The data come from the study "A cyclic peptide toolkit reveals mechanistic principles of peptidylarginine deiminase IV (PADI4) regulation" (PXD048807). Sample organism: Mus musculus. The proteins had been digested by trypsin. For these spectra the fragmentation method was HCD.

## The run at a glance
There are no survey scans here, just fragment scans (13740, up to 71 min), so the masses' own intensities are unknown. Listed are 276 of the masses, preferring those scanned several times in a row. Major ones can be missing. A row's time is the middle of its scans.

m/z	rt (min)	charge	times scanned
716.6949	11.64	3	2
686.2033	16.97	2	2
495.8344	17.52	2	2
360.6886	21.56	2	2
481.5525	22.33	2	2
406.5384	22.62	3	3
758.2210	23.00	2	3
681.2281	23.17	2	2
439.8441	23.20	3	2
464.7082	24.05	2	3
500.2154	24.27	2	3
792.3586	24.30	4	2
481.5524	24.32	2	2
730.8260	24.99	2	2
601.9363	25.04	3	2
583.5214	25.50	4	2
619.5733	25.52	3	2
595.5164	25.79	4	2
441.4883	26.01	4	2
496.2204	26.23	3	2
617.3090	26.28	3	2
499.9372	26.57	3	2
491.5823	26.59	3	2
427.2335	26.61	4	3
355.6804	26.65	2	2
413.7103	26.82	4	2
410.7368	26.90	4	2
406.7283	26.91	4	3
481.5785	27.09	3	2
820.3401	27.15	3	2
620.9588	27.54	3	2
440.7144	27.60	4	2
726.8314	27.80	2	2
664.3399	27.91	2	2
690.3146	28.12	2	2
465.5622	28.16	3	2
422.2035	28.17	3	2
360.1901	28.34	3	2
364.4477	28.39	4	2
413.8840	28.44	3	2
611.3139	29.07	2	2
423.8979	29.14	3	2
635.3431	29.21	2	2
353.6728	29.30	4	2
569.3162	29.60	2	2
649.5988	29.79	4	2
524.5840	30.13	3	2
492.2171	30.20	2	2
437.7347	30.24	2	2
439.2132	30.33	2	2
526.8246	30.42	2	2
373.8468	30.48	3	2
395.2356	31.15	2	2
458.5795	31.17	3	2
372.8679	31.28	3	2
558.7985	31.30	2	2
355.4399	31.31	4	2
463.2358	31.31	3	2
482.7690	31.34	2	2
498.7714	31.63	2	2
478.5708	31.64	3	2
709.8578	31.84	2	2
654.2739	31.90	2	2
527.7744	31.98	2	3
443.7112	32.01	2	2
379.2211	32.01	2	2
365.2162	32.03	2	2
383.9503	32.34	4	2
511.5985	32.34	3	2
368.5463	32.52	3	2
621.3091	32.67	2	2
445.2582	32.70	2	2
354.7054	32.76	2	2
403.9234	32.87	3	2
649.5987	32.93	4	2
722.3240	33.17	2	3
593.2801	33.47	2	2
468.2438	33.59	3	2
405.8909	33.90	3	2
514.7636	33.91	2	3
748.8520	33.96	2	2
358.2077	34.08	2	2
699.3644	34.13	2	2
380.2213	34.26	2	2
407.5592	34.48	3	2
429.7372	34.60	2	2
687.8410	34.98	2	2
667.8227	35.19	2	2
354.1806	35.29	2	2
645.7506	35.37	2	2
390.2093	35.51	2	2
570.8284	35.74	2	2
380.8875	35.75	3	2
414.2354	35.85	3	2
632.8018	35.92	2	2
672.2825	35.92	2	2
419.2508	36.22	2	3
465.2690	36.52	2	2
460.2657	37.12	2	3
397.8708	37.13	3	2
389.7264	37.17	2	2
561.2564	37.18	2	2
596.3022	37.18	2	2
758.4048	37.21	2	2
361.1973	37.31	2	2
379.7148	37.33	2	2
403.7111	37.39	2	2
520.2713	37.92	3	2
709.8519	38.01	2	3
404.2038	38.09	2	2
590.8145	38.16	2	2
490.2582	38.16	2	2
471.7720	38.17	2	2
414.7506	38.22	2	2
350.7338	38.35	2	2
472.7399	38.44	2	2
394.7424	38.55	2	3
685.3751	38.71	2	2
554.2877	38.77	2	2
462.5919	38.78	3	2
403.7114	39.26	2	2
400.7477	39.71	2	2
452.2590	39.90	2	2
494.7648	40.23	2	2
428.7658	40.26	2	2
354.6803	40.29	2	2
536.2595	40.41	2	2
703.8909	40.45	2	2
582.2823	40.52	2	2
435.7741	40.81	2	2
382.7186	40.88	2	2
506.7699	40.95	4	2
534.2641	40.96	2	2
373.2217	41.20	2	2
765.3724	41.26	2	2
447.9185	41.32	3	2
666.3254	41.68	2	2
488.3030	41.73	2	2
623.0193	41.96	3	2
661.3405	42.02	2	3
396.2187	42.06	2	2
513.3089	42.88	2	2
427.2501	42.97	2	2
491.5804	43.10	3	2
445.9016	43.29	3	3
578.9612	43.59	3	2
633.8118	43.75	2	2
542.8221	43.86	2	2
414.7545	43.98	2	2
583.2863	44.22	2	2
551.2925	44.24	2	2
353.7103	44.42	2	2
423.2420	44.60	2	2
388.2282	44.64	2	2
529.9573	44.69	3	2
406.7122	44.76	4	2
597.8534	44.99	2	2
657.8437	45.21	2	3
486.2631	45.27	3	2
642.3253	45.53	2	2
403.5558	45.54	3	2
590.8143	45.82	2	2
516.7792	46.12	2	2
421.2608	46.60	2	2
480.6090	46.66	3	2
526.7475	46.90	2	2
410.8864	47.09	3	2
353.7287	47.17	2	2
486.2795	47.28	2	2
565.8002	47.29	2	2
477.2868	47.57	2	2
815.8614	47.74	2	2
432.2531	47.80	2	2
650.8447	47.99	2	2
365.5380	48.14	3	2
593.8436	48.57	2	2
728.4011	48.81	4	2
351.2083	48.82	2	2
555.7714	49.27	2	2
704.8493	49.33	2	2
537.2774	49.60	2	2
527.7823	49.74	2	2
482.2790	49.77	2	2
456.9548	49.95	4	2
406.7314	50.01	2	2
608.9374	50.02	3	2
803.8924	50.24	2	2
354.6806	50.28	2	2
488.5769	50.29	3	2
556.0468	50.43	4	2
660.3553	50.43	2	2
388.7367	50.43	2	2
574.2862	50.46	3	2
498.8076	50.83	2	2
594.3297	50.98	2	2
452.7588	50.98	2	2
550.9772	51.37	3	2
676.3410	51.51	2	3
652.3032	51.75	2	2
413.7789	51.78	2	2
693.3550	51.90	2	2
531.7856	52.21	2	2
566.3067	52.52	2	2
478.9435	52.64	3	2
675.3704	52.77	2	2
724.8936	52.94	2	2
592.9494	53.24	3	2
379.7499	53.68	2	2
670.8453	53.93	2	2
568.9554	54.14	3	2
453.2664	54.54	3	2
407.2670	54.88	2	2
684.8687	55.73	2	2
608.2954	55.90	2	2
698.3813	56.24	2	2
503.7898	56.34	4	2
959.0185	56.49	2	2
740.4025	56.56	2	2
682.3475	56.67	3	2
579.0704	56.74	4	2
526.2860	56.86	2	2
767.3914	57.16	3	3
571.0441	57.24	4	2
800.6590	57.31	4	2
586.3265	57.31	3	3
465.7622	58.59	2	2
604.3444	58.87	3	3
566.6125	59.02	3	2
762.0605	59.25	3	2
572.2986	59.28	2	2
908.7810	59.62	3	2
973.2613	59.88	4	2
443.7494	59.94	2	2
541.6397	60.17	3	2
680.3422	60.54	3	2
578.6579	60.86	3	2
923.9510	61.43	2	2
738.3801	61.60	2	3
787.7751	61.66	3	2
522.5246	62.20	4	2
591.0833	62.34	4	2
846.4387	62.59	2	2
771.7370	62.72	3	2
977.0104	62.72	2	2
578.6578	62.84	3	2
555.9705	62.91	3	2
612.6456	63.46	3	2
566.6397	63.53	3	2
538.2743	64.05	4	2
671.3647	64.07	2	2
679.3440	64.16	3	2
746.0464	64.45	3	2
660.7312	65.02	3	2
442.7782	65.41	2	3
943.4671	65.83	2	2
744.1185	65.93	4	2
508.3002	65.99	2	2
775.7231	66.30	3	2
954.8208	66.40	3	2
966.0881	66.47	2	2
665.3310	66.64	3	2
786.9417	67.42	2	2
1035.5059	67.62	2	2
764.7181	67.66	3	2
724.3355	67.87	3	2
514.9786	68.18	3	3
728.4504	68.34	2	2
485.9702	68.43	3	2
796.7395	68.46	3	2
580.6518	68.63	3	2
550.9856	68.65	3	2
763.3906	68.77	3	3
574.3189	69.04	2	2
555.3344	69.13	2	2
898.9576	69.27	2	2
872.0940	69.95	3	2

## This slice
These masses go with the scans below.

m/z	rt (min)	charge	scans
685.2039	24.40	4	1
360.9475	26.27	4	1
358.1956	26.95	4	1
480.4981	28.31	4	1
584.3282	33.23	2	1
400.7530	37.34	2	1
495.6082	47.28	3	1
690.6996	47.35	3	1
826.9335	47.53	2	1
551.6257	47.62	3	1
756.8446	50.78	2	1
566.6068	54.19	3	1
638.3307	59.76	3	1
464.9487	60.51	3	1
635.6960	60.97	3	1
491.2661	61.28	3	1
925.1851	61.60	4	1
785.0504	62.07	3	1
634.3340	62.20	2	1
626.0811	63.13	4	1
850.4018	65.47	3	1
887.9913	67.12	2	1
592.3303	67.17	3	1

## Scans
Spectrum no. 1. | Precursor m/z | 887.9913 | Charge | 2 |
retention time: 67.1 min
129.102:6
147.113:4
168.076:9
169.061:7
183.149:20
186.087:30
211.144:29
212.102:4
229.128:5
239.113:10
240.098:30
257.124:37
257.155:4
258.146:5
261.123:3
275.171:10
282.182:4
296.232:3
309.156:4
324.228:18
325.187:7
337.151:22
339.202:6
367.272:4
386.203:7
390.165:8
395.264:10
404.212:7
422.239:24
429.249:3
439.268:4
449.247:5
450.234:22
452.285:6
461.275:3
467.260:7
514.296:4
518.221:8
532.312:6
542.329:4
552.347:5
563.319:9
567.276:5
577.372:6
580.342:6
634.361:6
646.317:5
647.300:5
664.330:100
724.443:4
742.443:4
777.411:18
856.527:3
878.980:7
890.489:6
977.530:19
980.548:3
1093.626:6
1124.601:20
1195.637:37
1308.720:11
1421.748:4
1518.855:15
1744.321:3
Fragment ions:
- 664.330: y5
- 257.124: b3
- 1195.637: y10
- 186.087: b2
- 240.098: b3-NH3
- 211.144: internal PL
- 337.151: b4-NH3
- 450.234: b5-NH3
- 183.149: internal PL-CO
- 1124.601: y9
- 977.530: y8
- 324.228: internal PLI
- 777.411: y6
- 1518.855: y13
- 1308.720: y11
- 275.171: y2
- 395.264: internal APLI
- 239.113: b3-H2O
- 168.076: b2-H2O
- 563.319: b6-NH3
- 518.221: internal PYEQ
- 390.165: internal PYE
- 467.260: b5
- 878.980: precursor-H2O++
- 386.203: y3-H2O
- 404.212: y3
- 169.061: b2-NH3
- 580.342: b6
- 890.489: y7
- 129.102: y1-H2O
- 634.361: b7-NH3
- 339.202: internal GAPL
- 229.128: a3
- 552.347: a6
- 646.317: y5-H2O
- 449.247: b5-H2O
- 567.276: y4
- 647.300: y5-NH3
- 258.146: y2-NH3
- 542.329: internal PLIAF
- 282.182: internal APL
- 147.113: y1
- 439.268: a5
- 261.123: internal PY
- 461.275: internal FSLL
- 980.548: b10-H2O
Best hit: QGAPLIAFSLLPYEQK [99%]

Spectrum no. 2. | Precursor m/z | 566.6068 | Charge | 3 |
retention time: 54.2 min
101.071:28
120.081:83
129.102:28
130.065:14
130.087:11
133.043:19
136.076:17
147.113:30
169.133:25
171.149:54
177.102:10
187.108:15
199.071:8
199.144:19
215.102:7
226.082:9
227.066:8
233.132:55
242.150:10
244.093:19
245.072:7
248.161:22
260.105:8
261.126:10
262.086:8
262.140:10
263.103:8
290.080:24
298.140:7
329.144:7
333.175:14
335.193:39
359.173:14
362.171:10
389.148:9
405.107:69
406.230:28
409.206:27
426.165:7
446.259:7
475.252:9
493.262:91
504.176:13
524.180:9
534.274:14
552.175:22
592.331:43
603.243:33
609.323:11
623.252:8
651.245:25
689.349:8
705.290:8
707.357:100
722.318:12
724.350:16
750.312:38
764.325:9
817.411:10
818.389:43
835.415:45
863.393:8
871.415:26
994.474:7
Fragment ions:
- 707.357: y7
- 493.262: y5
- 120.081: immonium F
- 405.107: internal C(cam)ED
- 171.149: a2
- 835.415: y8
- 818.389: y8-NH3
- 592.331: y6
- 335.193: y3
- 750.312: b6
- 603.243: b5
- 147.113: y1
- 129.102: y1-H2O
- 101.071: immonium Q
- 406.230: y4
- 409.206: y8-H2O++
- 290.080: internal C(cam)E
- 248.161: y2
- 552.175: internal C(cam)EDF
- 133.043: immonium C(cam)
- 199.144: b2
- 244.093: internal QD
- 187.108: internal VS
- 359.173: b3
- 504.176: internal VC(cam)ED
- 722.318: a6
- 130.087: y1-NH3
- 817.411: y8-H2O
- 242.150: internal LQ
- 475.252: y5-H2O
- 389.148: internal VC(cam)E
- 263.103: internal DF
- 689.349: y7-H2O
- 863.393: b7
- 260.105: internal VC(cam)
- 262.086: internal C(cam)E-CO
- 215.102: internal DV
Best hit: VVC(cam)EDFLQDVSASTK [99%]

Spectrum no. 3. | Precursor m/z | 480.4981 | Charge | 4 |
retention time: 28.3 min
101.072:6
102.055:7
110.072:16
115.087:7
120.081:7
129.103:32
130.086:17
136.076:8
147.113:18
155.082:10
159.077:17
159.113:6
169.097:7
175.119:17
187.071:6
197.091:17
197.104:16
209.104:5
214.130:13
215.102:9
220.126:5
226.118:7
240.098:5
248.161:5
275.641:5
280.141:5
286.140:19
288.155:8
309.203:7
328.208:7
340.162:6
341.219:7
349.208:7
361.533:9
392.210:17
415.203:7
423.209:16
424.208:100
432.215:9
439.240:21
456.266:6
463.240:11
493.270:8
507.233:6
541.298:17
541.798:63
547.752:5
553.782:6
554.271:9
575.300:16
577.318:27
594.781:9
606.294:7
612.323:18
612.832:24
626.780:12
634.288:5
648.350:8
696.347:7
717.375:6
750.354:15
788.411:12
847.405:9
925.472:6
Fragment ions:
- 129.103: y1-H2O
- 439.240: b4
- 147.113: y1
- 612.323: y12++
- 130.086: y1-NH3
- 110.072: immonium H
- 575.300: y5
- 197.104: b2-NH3
- 214.130: b2
- 788.411: y8
- 463.240: y9++
- 554.271: y11-NH3++
- 288.155: y5++
- 102.055: immonium E
- 349.208: y3
- 696.347: b6
- 717.375: y7
- 925.472: y9
- 340.162: b6-NH3++
- 553.782: y11-H2O++
- 101.072: immonium Q
- 280.141: internal AHA
- 220.126: b4++
- 275.641: b5-NH3++
- 248.161: y2
Best hit: GRPQQEVQAHAAAPETTK [99%]

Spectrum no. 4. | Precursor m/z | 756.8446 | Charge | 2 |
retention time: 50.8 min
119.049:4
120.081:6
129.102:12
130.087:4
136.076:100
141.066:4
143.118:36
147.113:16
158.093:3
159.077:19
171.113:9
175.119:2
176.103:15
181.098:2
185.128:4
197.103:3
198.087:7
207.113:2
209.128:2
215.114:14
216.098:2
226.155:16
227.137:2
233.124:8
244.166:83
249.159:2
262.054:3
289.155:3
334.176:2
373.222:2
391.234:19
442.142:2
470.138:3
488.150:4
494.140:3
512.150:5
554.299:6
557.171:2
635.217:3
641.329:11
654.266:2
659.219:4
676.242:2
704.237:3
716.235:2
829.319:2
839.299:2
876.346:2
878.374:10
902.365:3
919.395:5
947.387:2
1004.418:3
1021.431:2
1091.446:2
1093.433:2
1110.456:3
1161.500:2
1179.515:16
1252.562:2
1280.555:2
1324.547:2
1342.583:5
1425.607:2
Fragment ions: nothing assigned
Best hit: unassigned

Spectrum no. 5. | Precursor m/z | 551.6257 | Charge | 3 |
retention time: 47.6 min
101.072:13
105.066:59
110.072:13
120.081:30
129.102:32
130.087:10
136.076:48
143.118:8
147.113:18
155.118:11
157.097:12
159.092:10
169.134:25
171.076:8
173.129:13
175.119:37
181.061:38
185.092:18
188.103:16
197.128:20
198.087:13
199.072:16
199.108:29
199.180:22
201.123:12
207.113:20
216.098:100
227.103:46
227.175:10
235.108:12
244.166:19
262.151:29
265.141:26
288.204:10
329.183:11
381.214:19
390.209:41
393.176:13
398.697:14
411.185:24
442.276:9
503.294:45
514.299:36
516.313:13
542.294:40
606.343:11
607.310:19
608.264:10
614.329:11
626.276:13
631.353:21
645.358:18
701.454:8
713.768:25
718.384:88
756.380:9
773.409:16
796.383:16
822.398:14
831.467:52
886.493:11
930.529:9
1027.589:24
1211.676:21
Fragment ions:
- 216.098: b2
- 718.384: y6
- 831.467: y7
- 503.294: y4
- 390.209: y3
- 175.119: y1
- 514.299: y9++
- 1027.589: y9
- 411.185: internal PEPS
- 1211.676: y11
- 631.353: y5
- 607.310: internal PEPSPV
- 381.214: internal PSPV
- 199.072: b2-NH3
- 188.103: a2
- 822.398: b8
- 101.072: immonium Q
- 626.276: b6
- 198.087: b2-H2O
- 614.329: y5-NH3
- 606.343: y11++
- 329.183: internal LSQ
- 608.264: b6-H2O
- 930.529: y8
Best hit: SQPEPSPVLSQLSQR [99%]

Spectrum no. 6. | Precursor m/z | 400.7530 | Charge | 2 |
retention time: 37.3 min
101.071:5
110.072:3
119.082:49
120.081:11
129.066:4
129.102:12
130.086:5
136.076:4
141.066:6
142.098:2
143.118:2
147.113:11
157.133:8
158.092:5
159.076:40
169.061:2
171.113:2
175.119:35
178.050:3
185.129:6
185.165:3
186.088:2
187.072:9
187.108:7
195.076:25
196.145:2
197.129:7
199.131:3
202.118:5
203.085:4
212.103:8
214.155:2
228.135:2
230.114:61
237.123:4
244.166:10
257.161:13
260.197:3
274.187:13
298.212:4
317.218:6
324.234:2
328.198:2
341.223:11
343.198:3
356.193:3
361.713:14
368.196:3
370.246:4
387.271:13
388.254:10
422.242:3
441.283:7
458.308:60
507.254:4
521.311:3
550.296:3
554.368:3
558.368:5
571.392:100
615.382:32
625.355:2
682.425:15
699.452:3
Fragment ions:
- 571.392: y5
- 230.114: b2
- 458.308: y4
- 175.119: y1
- 682.425: y6-NH3
- 274.187: y2
- 257.161: y2-NH3
- 387.271: y3
- 157.133: internal IA-CO
- 212.103: b2-H2O
- 441.283: y4-NH3
- 185.129: internal IA
- 101.071: immonium Q
- 158.092: y1-NH3
- 202.118: a2
- 298.212: internal IAI
- 370.246: y3-NH3
- 699.452: y6
- 343.198: b3
- 554.368: y5-NH3
Best hit: TQIAIVR [99%]

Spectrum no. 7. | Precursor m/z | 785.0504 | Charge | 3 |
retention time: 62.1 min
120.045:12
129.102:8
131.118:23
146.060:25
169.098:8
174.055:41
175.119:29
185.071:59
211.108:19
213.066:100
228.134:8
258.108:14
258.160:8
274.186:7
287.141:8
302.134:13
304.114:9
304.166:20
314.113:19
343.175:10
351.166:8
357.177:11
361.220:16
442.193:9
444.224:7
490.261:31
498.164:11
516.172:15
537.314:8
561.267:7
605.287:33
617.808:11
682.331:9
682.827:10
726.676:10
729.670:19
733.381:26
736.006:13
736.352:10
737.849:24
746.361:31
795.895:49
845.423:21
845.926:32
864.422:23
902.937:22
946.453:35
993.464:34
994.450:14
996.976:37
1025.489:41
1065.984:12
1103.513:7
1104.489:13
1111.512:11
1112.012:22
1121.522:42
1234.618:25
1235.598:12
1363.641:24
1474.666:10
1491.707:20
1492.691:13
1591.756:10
Fragment ions: nothing assigned
Best hit: unknown

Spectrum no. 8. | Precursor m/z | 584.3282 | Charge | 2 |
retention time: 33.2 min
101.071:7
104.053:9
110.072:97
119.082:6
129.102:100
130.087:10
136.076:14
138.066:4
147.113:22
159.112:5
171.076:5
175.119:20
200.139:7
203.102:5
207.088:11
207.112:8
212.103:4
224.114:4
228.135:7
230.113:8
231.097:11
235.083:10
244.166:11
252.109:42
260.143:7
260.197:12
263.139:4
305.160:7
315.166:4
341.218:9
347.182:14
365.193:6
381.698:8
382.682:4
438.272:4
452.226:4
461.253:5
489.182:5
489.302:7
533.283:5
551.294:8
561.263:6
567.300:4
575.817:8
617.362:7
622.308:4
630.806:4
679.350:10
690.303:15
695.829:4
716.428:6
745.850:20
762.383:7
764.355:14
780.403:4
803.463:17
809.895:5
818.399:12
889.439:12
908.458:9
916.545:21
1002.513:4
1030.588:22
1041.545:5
Fragment ions:
- 129.102: y1-H2O
- 110.072: immonium H
- 252.109: b2
- 147.113: y1
- 1030.588: y9
- 916.545: y8
- 803.463: y7
- 347.182: b3-H2O
- 260.197: y2
- 130.087: y1-NH3
- 235.083: b2-NH3
- 679.350: b6
- 908.458: b8
- 230.113: internal QT
- 381.698: b7-H2O++
- 551.294: b5
- 575.817: precursor-NH3++
- 200.139: internal NL-CO
- 489.302: y4
- 101.071: immonium Q
- 228.135: internal NL
- 617.362: y5
- 762.383: b7-H2O
- 365.193: b3
- 716.428: y6
- 533.283: b5-H2O
- 315.166: internal NLS
- 224.114: a2
- 780.403: b7
- 212.103: internal QT-H2O
- 452.226: b4
Best hit: HNLSVQTQIK [99%]

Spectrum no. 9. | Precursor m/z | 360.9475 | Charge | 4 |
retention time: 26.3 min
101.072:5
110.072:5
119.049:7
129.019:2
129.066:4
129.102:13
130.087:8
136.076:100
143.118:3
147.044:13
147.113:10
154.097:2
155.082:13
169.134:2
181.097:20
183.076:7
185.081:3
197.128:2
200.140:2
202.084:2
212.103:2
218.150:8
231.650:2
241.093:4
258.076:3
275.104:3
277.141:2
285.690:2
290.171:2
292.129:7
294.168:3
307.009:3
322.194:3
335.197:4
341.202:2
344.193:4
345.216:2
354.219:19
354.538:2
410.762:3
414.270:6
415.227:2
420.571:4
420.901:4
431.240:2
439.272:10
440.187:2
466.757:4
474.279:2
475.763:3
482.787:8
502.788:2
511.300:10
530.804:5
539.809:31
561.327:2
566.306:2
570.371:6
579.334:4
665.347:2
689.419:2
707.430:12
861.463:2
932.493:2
Fragment ions:
- 136.076: immonium Y
- 539.809: y11++
- 354.219: y6++
- 129.102: y1-H2O
- 707.430: y6
- 511.300: y10++
- 439.272: y8++
- 147.113: y1
- 130.087: y1-NH3
- 482.787: y9++
- 218.150: y2
- 292.129: b2
- 570.371: y5
- 414.270: y4
- 530.804: y11-H2O++
- 101.072: immonium Q
- 110.072: immonium H
- 129.066: internal AG
- 410.762: y7++
- 294.168: internal HR
- 275.104: b2-NH3
- 322.194: y9+++
- 285.690: y5++
- 200.140: y2-H2O
- 202.084: internal GGS
- 341.202: y10+++
- 502.788: y10-NH3++
- 197.128: internal PV
- 474.279: y9-NH3++
- 169.134: internal PV-CO
Best hit: YQAGGSGIHRPVAK [99%]

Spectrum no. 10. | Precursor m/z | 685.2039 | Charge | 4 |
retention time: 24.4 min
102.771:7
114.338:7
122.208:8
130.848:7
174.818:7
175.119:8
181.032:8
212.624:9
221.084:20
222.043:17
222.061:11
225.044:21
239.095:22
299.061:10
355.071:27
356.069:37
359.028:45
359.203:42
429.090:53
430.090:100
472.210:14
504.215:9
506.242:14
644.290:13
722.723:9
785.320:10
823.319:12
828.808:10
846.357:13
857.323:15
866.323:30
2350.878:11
Fragment ions: nothing assigned
Best hit: none found

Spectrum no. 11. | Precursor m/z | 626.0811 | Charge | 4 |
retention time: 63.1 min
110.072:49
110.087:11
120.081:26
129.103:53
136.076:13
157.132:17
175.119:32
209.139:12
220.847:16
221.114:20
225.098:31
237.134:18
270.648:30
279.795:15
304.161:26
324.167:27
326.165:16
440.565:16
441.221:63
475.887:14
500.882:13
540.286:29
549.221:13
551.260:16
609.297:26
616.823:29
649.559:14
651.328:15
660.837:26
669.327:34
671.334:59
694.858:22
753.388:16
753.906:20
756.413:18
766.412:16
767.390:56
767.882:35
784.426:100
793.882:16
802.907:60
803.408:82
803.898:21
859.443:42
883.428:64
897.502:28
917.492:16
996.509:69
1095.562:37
Fragment ions:
- 784.426: b7
- 803.408: y14++ M+1
- 996.509: y8
- 883.428: y7
- 441.221: y3
- 802.907: y14++
- 671.334: b6
- 767.390: y13++
- 110.072: immonium H
- 859.443: y15++
- 1095.562: y9
- 669.327: y5
- 175.119: y1
- 225.098: internal SH
- 270.648: y4++
- 616.823: y10++
- 540.286: y4
- 897.502: b8
- 324.167: internal VSH
- 304.161: y2
- 694.858: b13-H2O++
- 221.114: y3++
- 237.134: internal HV
- 766.412: b7-H2O
- 440.565: y11+++
- 326.165: y5-H2O++
- 651.328: y5-H2O
- 209.139: internal HV-CO
Best hit: KLQEDGLLADVSHVIVDEVHER [99%]

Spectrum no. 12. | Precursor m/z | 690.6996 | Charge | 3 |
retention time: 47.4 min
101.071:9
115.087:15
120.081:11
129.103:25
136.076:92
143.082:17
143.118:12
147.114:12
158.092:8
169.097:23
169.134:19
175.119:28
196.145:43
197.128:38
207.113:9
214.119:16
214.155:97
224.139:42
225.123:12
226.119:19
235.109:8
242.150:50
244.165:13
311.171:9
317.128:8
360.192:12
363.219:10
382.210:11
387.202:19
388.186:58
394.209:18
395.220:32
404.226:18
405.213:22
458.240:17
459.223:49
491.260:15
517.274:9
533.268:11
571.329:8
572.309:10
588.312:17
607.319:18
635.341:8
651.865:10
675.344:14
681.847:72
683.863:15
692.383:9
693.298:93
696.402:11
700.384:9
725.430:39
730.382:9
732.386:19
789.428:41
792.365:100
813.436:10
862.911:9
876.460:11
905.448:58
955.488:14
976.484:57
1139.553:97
Fragment ions:
- 789.428: y7
- 725.430: y7-CH4SO
- 395.220: y7++
- 175.119: y1
- 732.386: y15++
- 607.319: b7
- 143.082: b2
- 214.119: b3
- 683.863: y14++
- 115.087: a2
- 955.488: b11
- 675.344: y6-NH3
- 382.210: b5
- 876.460: y8
- 651.865: y14-CH4SO++
- 363.219: y7-CH4SO++
- 101.071: immonium Q
- 700.384: y15-CH4SO++
- 311.171: b4
- 692.383: y6
- 635.341: y13++
- 158.092: y1-NH3
Best hit: AAAPAPQPPPGPAASPGSLLM(ox)R [99%]

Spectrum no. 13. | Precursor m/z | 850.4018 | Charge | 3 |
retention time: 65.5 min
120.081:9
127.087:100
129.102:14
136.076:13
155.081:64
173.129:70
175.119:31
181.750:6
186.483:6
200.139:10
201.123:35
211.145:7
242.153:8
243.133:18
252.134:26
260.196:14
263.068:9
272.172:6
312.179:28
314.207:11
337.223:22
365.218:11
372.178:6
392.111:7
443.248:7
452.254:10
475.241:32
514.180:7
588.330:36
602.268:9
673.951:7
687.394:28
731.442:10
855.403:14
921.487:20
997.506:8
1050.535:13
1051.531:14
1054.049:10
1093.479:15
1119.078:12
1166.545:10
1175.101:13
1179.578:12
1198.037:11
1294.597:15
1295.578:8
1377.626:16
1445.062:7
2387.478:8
Fragment ions:
- 127.087: a2
- 173.129: internal LS-CO
- 155.081: b2
- 588.330: y4
- 201.123: internal LS
- 475.241: y3
- 175.119: y1
- 687.394: y5
- 312.179: y2
- 252.134: b3
- 337.223: a4
- 921.487: y7
- 243.133: internal EL
- 1294.597: y10
- 1051.531: y8 M+1
- 1050.535: y8
- 136.076: immonium Y
- 1179.578: y9
- 365.218: b4
- 452.254: b5
- 263.068: internal M(ox)D
- 211.145: internal PL
- 392.111: internal M(ox)DE
- 372.178: internal EEL
Best hit: GPPLSEGEELVM(ox)DEEAYVLYHR [99%]

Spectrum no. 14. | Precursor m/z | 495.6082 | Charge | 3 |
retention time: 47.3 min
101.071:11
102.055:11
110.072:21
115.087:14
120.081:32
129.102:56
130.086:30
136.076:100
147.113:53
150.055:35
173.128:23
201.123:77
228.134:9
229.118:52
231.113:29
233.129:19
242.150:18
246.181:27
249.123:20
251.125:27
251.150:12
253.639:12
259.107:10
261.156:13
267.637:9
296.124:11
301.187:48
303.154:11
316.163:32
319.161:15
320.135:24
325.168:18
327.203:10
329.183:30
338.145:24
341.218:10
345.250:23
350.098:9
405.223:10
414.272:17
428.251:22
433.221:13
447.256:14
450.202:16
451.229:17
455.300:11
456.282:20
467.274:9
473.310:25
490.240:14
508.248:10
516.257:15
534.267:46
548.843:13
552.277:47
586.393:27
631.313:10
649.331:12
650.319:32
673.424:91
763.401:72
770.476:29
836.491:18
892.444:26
Fragment ions:
- 136.076: immonium Y
- 673.424: y6
- 201.123: internal SL
- 129.102: y1-H2O
- 147.113: y1
- 552.277: b5
- 534.267: b5-H2O
- 316.163: b6-H2O++
- 130.086: y1-NH3
- 329.183: internal SLQ
- 586.393: y5
- 246.181: y2
- 473.310: y4
- 320.135: b3-H2O
- 338.145: b3
- 345.250: y3
- 173.128: y3++
- 428.251: internal SLQV
- 110.072: immonium H
- 456.282: y4-NH3
- 325.168: b6++
- 242.150: internal LQ
- 836.491: y7
- 451.229: b4
- 433.221: b4-H2O
- 649.331: b6
- 251.150: internal HL
- 101.071: immonium Q
- 455.300: y4-H2O
- 102.055: a1
- 327.203: internal QVV
- 341.218: internal LQV
- 228.134: internal QV
- 267.637: b5-H2O++
- 467.274: y8++
Best hit: EAHLTPYSLQVVK [99%]

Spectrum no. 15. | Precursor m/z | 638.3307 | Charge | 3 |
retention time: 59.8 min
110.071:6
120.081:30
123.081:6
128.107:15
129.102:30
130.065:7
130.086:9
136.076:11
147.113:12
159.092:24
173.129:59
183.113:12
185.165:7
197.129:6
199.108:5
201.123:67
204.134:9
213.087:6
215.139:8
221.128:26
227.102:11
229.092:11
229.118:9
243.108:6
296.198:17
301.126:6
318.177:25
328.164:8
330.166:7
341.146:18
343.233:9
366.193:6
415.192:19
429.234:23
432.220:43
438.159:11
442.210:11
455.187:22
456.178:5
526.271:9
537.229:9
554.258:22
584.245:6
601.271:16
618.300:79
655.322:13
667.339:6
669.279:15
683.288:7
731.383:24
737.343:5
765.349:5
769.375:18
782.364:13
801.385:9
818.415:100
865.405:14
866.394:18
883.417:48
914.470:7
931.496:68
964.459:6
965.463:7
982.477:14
Fragment ions:
- 818.415: y7
- 618.300: y5
- 931.496: y8
- 201.123: b2
- 173.129: a2
- 883.417: b8
- 432.220: y4
- 129.102: y1-H2O
- 318.177: y3
- 731.383: y6
- 159.092: immonium W
- 429.234: b4
- 455.187: internal PENN
- 554.258: internal PENNV
- 415.192: y4-NH3
- 341.146: internal PEN
- 866.394: b8-NH3
- 769.375: b7
- 296.198: b3-H2O
- 601.271: y5-NH3
- 982.477: b9
- 865.405: b8-H2O
- 147.113: y1
- 183.113: b2-H2O
- 227.102: internal PE
- 229.092: internal NN
- 801.385: y7-NH3
- 229.118: internal ID
- 204.134: y2
- 130.086: y1-NH3
- 328.164: internal NNV
- 215.139: internal TI
- 330.166: internal TID
- 965.463: b9-NH3
- 914.470: y8-NH3
- 366.193: y6++
- 197.129: internal TI-H2O
- 213.087: internal DP
- 667.339: internal PENNVI
- 199.108: internal PE-CO
Best hit: VTIDPENNVISIWNNGK [99%]

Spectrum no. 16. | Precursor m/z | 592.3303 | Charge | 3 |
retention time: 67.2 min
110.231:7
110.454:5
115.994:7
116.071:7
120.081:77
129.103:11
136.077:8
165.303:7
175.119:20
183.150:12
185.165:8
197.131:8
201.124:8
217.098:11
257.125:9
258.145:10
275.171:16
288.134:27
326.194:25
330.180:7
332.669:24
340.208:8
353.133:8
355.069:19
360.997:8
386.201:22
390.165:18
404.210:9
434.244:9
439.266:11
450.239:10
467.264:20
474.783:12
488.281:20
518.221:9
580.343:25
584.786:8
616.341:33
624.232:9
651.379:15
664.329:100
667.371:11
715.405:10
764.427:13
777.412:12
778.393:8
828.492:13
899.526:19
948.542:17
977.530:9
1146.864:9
The same neutral mass as scan 1, at another charge and at about the same time. The peaks in common include that scan's b3, b5, b6, y2, y3, y5, y6 and y8.
Fragment ions:
- 664.329: y5
- 120.081: immonium F
- 580.343: b6
- 332.669: y5++
- 386.201: y3-H2O
- 467.264: b5
- 390.165: internal PYE
- 275.171: y2
- 651.379: b7
- 777.412: y6
- 129.103: y1-H2O
- 450.239: b5-NH3
- 258.145: y2-NH3
- 257.125: b3
- 404.210: y3
- 518.221: internal PYEQ
- 977.530: y8
- 201.124: internal SL
- 136.077: immonium Y
Best hit: QGAPLIAFSLLPYEQK [99%]
Looks chimeric with: GGPVKIDPLALVQAIER, 3+, precursor 592.68. Ions: y1 175.119, b5 439.266, y4 488.281, y5 616.341, y6 715.405, b8 764.427, y7 828.492, y8 899.526

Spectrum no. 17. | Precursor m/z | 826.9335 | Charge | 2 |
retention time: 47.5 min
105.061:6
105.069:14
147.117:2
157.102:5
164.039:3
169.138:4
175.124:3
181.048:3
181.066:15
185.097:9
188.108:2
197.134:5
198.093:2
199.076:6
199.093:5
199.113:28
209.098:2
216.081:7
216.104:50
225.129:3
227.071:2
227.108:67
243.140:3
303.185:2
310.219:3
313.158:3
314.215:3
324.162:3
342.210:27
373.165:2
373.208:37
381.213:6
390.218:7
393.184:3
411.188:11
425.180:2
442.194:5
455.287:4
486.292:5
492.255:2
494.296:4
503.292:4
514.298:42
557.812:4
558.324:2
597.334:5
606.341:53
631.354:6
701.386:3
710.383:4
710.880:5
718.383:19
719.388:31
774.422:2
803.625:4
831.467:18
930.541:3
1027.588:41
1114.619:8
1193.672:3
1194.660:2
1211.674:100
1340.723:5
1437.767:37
Same neutral mass as scan 5, at another charge and at about the same time. The peaks in common include that scan's y5, y6, y7, y8, y9, y9++, y11 and y11++.
Fragment ions:
- 1211.674: y11
- 606.341: y11++
- 514.298: y9++
- 1027.588: y9
- 1437.767: y13
- 719.388: y13++
- 718.383: y6
- 831.467: y7
- 411.188: internal PEPS
- 1114.619: y10
- 381.213: internal PSPV
- 631.354: y5
- 442.194: b4
- 597.334: y11-H2O++
- 710.880: y13-NH3++
- 1340.723: y12
- 503.292: y4
- 557.812: y10++
- 710.383: y13-H2O++
- 494.296: internal PSPVL
- 930.541: y8
- 1193.672: y11-H2O
Best hit: SQPEPSPVLSQLSQR [99%]

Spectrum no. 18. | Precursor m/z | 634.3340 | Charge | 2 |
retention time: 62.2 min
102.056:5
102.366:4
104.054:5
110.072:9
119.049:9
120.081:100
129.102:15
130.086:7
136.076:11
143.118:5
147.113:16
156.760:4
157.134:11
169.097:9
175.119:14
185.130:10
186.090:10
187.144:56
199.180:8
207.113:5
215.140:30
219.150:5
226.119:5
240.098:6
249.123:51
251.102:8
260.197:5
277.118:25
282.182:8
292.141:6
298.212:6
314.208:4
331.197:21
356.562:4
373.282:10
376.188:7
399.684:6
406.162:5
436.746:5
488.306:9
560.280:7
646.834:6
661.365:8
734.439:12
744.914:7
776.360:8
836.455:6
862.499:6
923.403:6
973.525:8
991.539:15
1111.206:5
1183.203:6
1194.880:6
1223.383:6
Fragment ions:
- 120.081: immonium F
- 249.123: a2
- 277.118: b2
- 147.113: y1
- 991.539: y8
- 129.102: y1-H2O
- 734.439: y6
- 373.282: y3
- 488.306: y4
- 973.525: y8-H2O
- 130.086: y1-NH3
- 376.188: internal FDL
- 862.499: y7
- 260.197: y2
- 406.162: b3
- 102.056: immonium E
Best hit: FEEQVFDLLK [99%]

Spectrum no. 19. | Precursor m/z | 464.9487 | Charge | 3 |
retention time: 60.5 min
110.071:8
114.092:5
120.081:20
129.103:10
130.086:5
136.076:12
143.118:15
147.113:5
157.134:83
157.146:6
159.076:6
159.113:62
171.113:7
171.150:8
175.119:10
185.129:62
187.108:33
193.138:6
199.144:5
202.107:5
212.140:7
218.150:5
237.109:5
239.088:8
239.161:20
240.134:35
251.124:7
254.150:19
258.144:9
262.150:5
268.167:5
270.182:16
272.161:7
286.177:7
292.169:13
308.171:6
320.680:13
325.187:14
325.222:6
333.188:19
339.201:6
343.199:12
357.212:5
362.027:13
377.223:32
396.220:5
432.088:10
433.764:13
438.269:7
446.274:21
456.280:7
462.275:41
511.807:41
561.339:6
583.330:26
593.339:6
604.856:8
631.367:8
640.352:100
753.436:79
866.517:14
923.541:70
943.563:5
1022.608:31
Fragment ions:
- 640.352: y6
- 157.134: a2
- 753.436: y7
- 923.541: y9
- 185.129: b2
- 159.113: internal SV-CO
- 462.275: y9++
- 511.807: y10++
- 240.134: internal ASV-H2O
- 187.108: internal SV
- 377.223: y7++
- 1022.608: y10
- 583.330: y5
- 446.274: y4
- 254.150: b3-H2O
- 333.188: y3
- 270.182: internal VGI
- 143.118: internal GI-CO
- 866.517: y8
- 320.680: y6++
- 292.169: y5++
- 433.764: y8++
- 343.199: internal SVVG
- 175.119: y1
- 258.144: internal ASV
- 604.856: y12++
- 110.071: immonium H
- 171.150: internal VV-CO
- 631.367: y13-H2O++
- 286.177: internal SVV
- 272.161: b3
- 171.113: internal GI
- 308.171: internal LGH
- 159.076: internal AS
- 561.339: y11++
- 268.167: internal SVV-H2O
- 357.212: internal ASVV
- 262.150: y2
- 199.144: internal VV
Best hit: IASVVGILGHLASR [99%]

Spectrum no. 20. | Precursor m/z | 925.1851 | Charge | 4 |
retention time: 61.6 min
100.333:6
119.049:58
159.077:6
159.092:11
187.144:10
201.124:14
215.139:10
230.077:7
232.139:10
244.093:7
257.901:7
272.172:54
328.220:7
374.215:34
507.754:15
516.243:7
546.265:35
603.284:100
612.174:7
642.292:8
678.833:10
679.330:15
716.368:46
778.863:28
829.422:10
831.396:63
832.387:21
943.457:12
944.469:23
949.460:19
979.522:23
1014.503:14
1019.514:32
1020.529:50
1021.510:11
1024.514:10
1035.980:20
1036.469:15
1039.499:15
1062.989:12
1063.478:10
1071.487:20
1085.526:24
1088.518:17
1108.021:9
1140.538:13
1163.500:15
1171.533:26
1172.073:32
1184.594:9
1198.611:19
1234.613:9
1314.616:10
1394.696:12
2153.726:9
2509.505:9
Fragment ions:
- 603.284: y7
- 831.396: y9
- 716.368: y8
- 546.265: y6
- 374.215: y4
- 778.863: b14++
- 1171.533: b22++
- 1085.526: b10
- 944.469: y10
- 1035.980: y22++
- 1071.487: y23++
- 949.460: b18++
- 1198.611: b11
- 1088.518: y12
- 1039.499: y23-CH4SO++
- 679.330: y15++ M+1
- 507.754: b9++
- 201.124: internal SL
- 1014.503: b9
- 1062.989: y23-NH3++
- 943.457: b8
- 232.139: y2
- 678.833: y15++
- 1024.514: b20-H2O++
- 244.093: internal NE
- 230.077: internal DN
- 159.077: a2
Best hit: ADLMDRLQAALDNEAGGRPAM(ox)EPGNGSLDLGGDAAGR [90%]

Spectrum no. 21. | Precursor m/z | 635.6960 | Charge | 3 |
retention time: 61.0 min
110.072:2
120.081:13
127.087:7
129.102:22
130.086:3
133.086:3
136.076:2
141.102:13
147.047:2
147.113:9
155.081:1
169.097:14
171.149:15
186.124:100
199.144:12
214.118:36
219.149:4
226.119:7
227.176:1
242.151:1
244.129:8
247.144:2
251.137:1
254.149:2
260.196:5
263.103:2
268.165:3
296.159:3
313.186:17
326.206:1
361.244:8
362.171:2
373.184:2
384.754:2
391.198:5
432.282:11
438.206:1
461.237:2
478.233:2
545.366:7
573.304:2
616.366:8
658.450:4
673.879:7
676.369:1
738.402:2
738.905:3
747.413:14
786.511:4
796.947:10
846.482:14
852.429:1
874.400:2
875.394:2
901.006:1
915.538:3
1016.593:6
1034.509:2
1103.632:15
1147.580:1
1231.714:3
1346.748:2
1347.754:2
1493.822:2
Fragment ions:
- 186.124: a2
- 214.118: b2
- 129.102: y1-H2O
- 313.186: b3
- 171.149: internal VV-CO
- 1103.632: y10
- 846.482: y15++
- 747.413: y13++
- 120.081: immonium F
- 199.144: internal VV
- 432.282: y4
- 796.947: y14++
- 147.113: y1
- 616.366: y11++
- 361.244: y3
- 244.129: internal DK
- 545.366: y5
- 673.879: y12++
- 1016.593: y9
- 260.196: y2
- 391.198: internal FDK
- 219.149: internal VF-CO
- 658.450: y6
- 786.511: y7
- 738.905: y13-NH3++
- 130.086: y1-NH3
- 915.538: y8
- 1231.714: y11
- 296.159: b3-NH3
- 461.237: internal VVFD
- 1347.754: y12 M+1
- 362.171: internal VFD
- 263.103: internal FD
- 247.144: internal VF
- 1493.822: y13
- 1346.748: y12
- 384.754: y7-H2O++
- 738.402: y13-H2O++
- 242.151: internal QI
- 227.176: internal IL
Best hit: NVVVFDKSTEQILATLK [99%]

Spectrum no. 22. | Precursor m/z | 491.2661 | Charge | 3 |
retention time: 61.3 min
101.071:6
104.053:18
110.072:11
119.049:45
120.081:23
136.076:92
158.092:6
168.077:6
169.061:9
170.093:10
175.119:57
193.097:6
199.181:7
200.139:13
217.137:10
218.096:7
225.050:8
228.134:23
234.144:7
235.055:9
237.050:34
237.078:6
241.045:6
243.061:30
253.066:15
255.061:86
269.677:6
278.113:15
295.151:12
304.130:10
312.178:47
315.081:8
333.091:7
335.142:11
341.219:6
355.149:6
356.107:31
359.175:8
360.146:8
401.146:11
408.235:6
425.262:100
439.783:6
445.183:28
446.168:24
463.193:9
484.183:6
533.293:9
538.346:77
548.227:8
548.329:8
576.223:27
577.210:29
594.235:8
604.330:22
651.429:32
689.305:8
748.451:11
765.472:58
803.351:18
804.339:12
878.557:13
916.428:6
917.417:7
Fragment ions:
- 425.262: y3
- 136.076: immonium Y
- 538.346: y4
- 765.472: y6
- 175.119: y1
- 312.178: y2
- 651.429: y5
- 577.210: b5-NH3
- 445.183: b4-H2O
- 576.223: b5-H2O
- 446.168: b4-NH3
- 228.134: internal LN
- 104.053: immonium M
- 803.351: b7-H2O
- 278.113: internal YN
- 200.139: internal LN-CO
- 878.557: y7
- 804.339: b7-NH3
- 295.151: y2-NH3
- 748.451: y6-NH3
- 110.072: immonium H
- 463.193: b4
- 169.061: b2-NH3
- 359.175: internal NML
- 689.305: b6-H2O
- 594.235: b5
- 917.417: b8-NH3
- 269.677: y4++
- 439.783: y7++
- 158.092: a2
- 408.235: y3-NH3
- 341.219: internal LNL
- 916.428: b8-H2O
- 168.077: b2-H2O
- 101.071: a1
Best hit: QGYNMLNLLIHR [99%]

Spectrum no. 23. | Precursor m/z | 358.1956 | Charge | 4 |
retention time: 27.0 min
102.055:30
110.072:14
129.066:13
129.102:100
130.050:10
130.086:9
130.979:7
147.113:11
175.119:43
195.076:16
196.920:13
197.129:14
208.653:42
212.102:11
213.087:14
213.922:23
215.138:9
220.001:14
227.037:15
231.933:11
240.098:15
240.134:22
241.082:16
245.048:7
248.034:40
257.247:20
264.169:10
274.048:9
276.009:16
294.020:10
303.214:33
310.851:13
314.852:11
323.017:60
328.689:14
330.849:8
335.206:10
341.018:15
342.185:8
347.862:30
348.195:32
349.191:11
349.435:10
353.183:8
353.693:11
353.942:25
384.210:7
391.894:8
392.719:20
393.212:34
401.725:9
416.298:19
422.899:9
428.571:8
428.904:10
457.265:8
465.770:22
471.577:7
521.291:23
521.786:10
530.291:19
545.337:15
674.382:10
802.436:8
Fragment ions:
- 175.119: y1
- 208.653: y3++
- 393.212: y6-NH3++
- 303.214: y2
- 102.055: immonium E
- 353.942: precursor-NH3++++
- 521.291: y8-H2O++
- 465.770: y7++
- 392.719: y6-H2O++
- 416.298: y3
- 530.291: y8++
- 241.082: b2-NH3
- 240.098: b2-H2O
- 545.337: y4
- 328.689: y5-H2O++
- 310.851: y7+++
- 353.693: precursor-H2O++++
- 674.382: y5
- 521.786: y8-NH3++
- 264.169: y4-H2O++
- 401.725: y6++
- 457.265: y7-NH3++
- 802.436: y6
- 353.183: b3-H2O
Best hit: QELEKQEELKR [99%]

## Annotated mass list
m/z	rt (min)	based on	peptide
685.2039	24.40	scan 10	unassigned
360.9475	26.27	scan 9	YQAGGSGIHRPVAK
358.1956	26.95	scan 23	QELEKQEELKR
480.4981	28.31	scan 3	GRPQQEVQAHAAAPETTK
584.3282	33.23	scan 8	HNLSVQTQIK
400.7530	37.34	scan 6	TQIAIVR
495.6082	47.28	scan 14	EAHLTPYSLQVVK
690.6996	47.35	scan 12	AAAPAPQPPPGPAASPGSLLM(ox)R
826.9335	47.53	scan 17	SQPEPSPVLSQLSQR
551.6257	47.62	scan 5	SQPEPSPVLSQLSQR
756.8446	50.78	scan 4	unassigned
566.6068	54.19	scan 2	VVC(cam)EDFLQDVSASTK
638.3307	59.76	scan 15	VTIDPENNVISIWNNGK
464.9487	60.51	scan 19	IASVVGILGHLASR
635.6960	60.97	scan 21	NVVVFDKSTEQILATLK
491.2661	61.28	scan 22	QGYNMLNLLIHR
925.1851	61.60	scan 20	ADLMDRLQAALDNEAGGRPAM(ox)EPGNGSLDLGGDAAGR
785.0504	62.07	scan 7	unassigned
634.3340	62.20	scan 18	FEEQVFDLLK
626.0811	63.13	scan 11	KLQEDGLLADVSHVIVDEVHER
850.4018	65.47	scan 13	GPPLSEGEELVM(ox)DEEAYVLYHR
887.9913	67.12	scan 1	QGAPLIAFSLLPYEQK
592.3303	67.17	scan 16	QGAPLIAFSLLPYEQK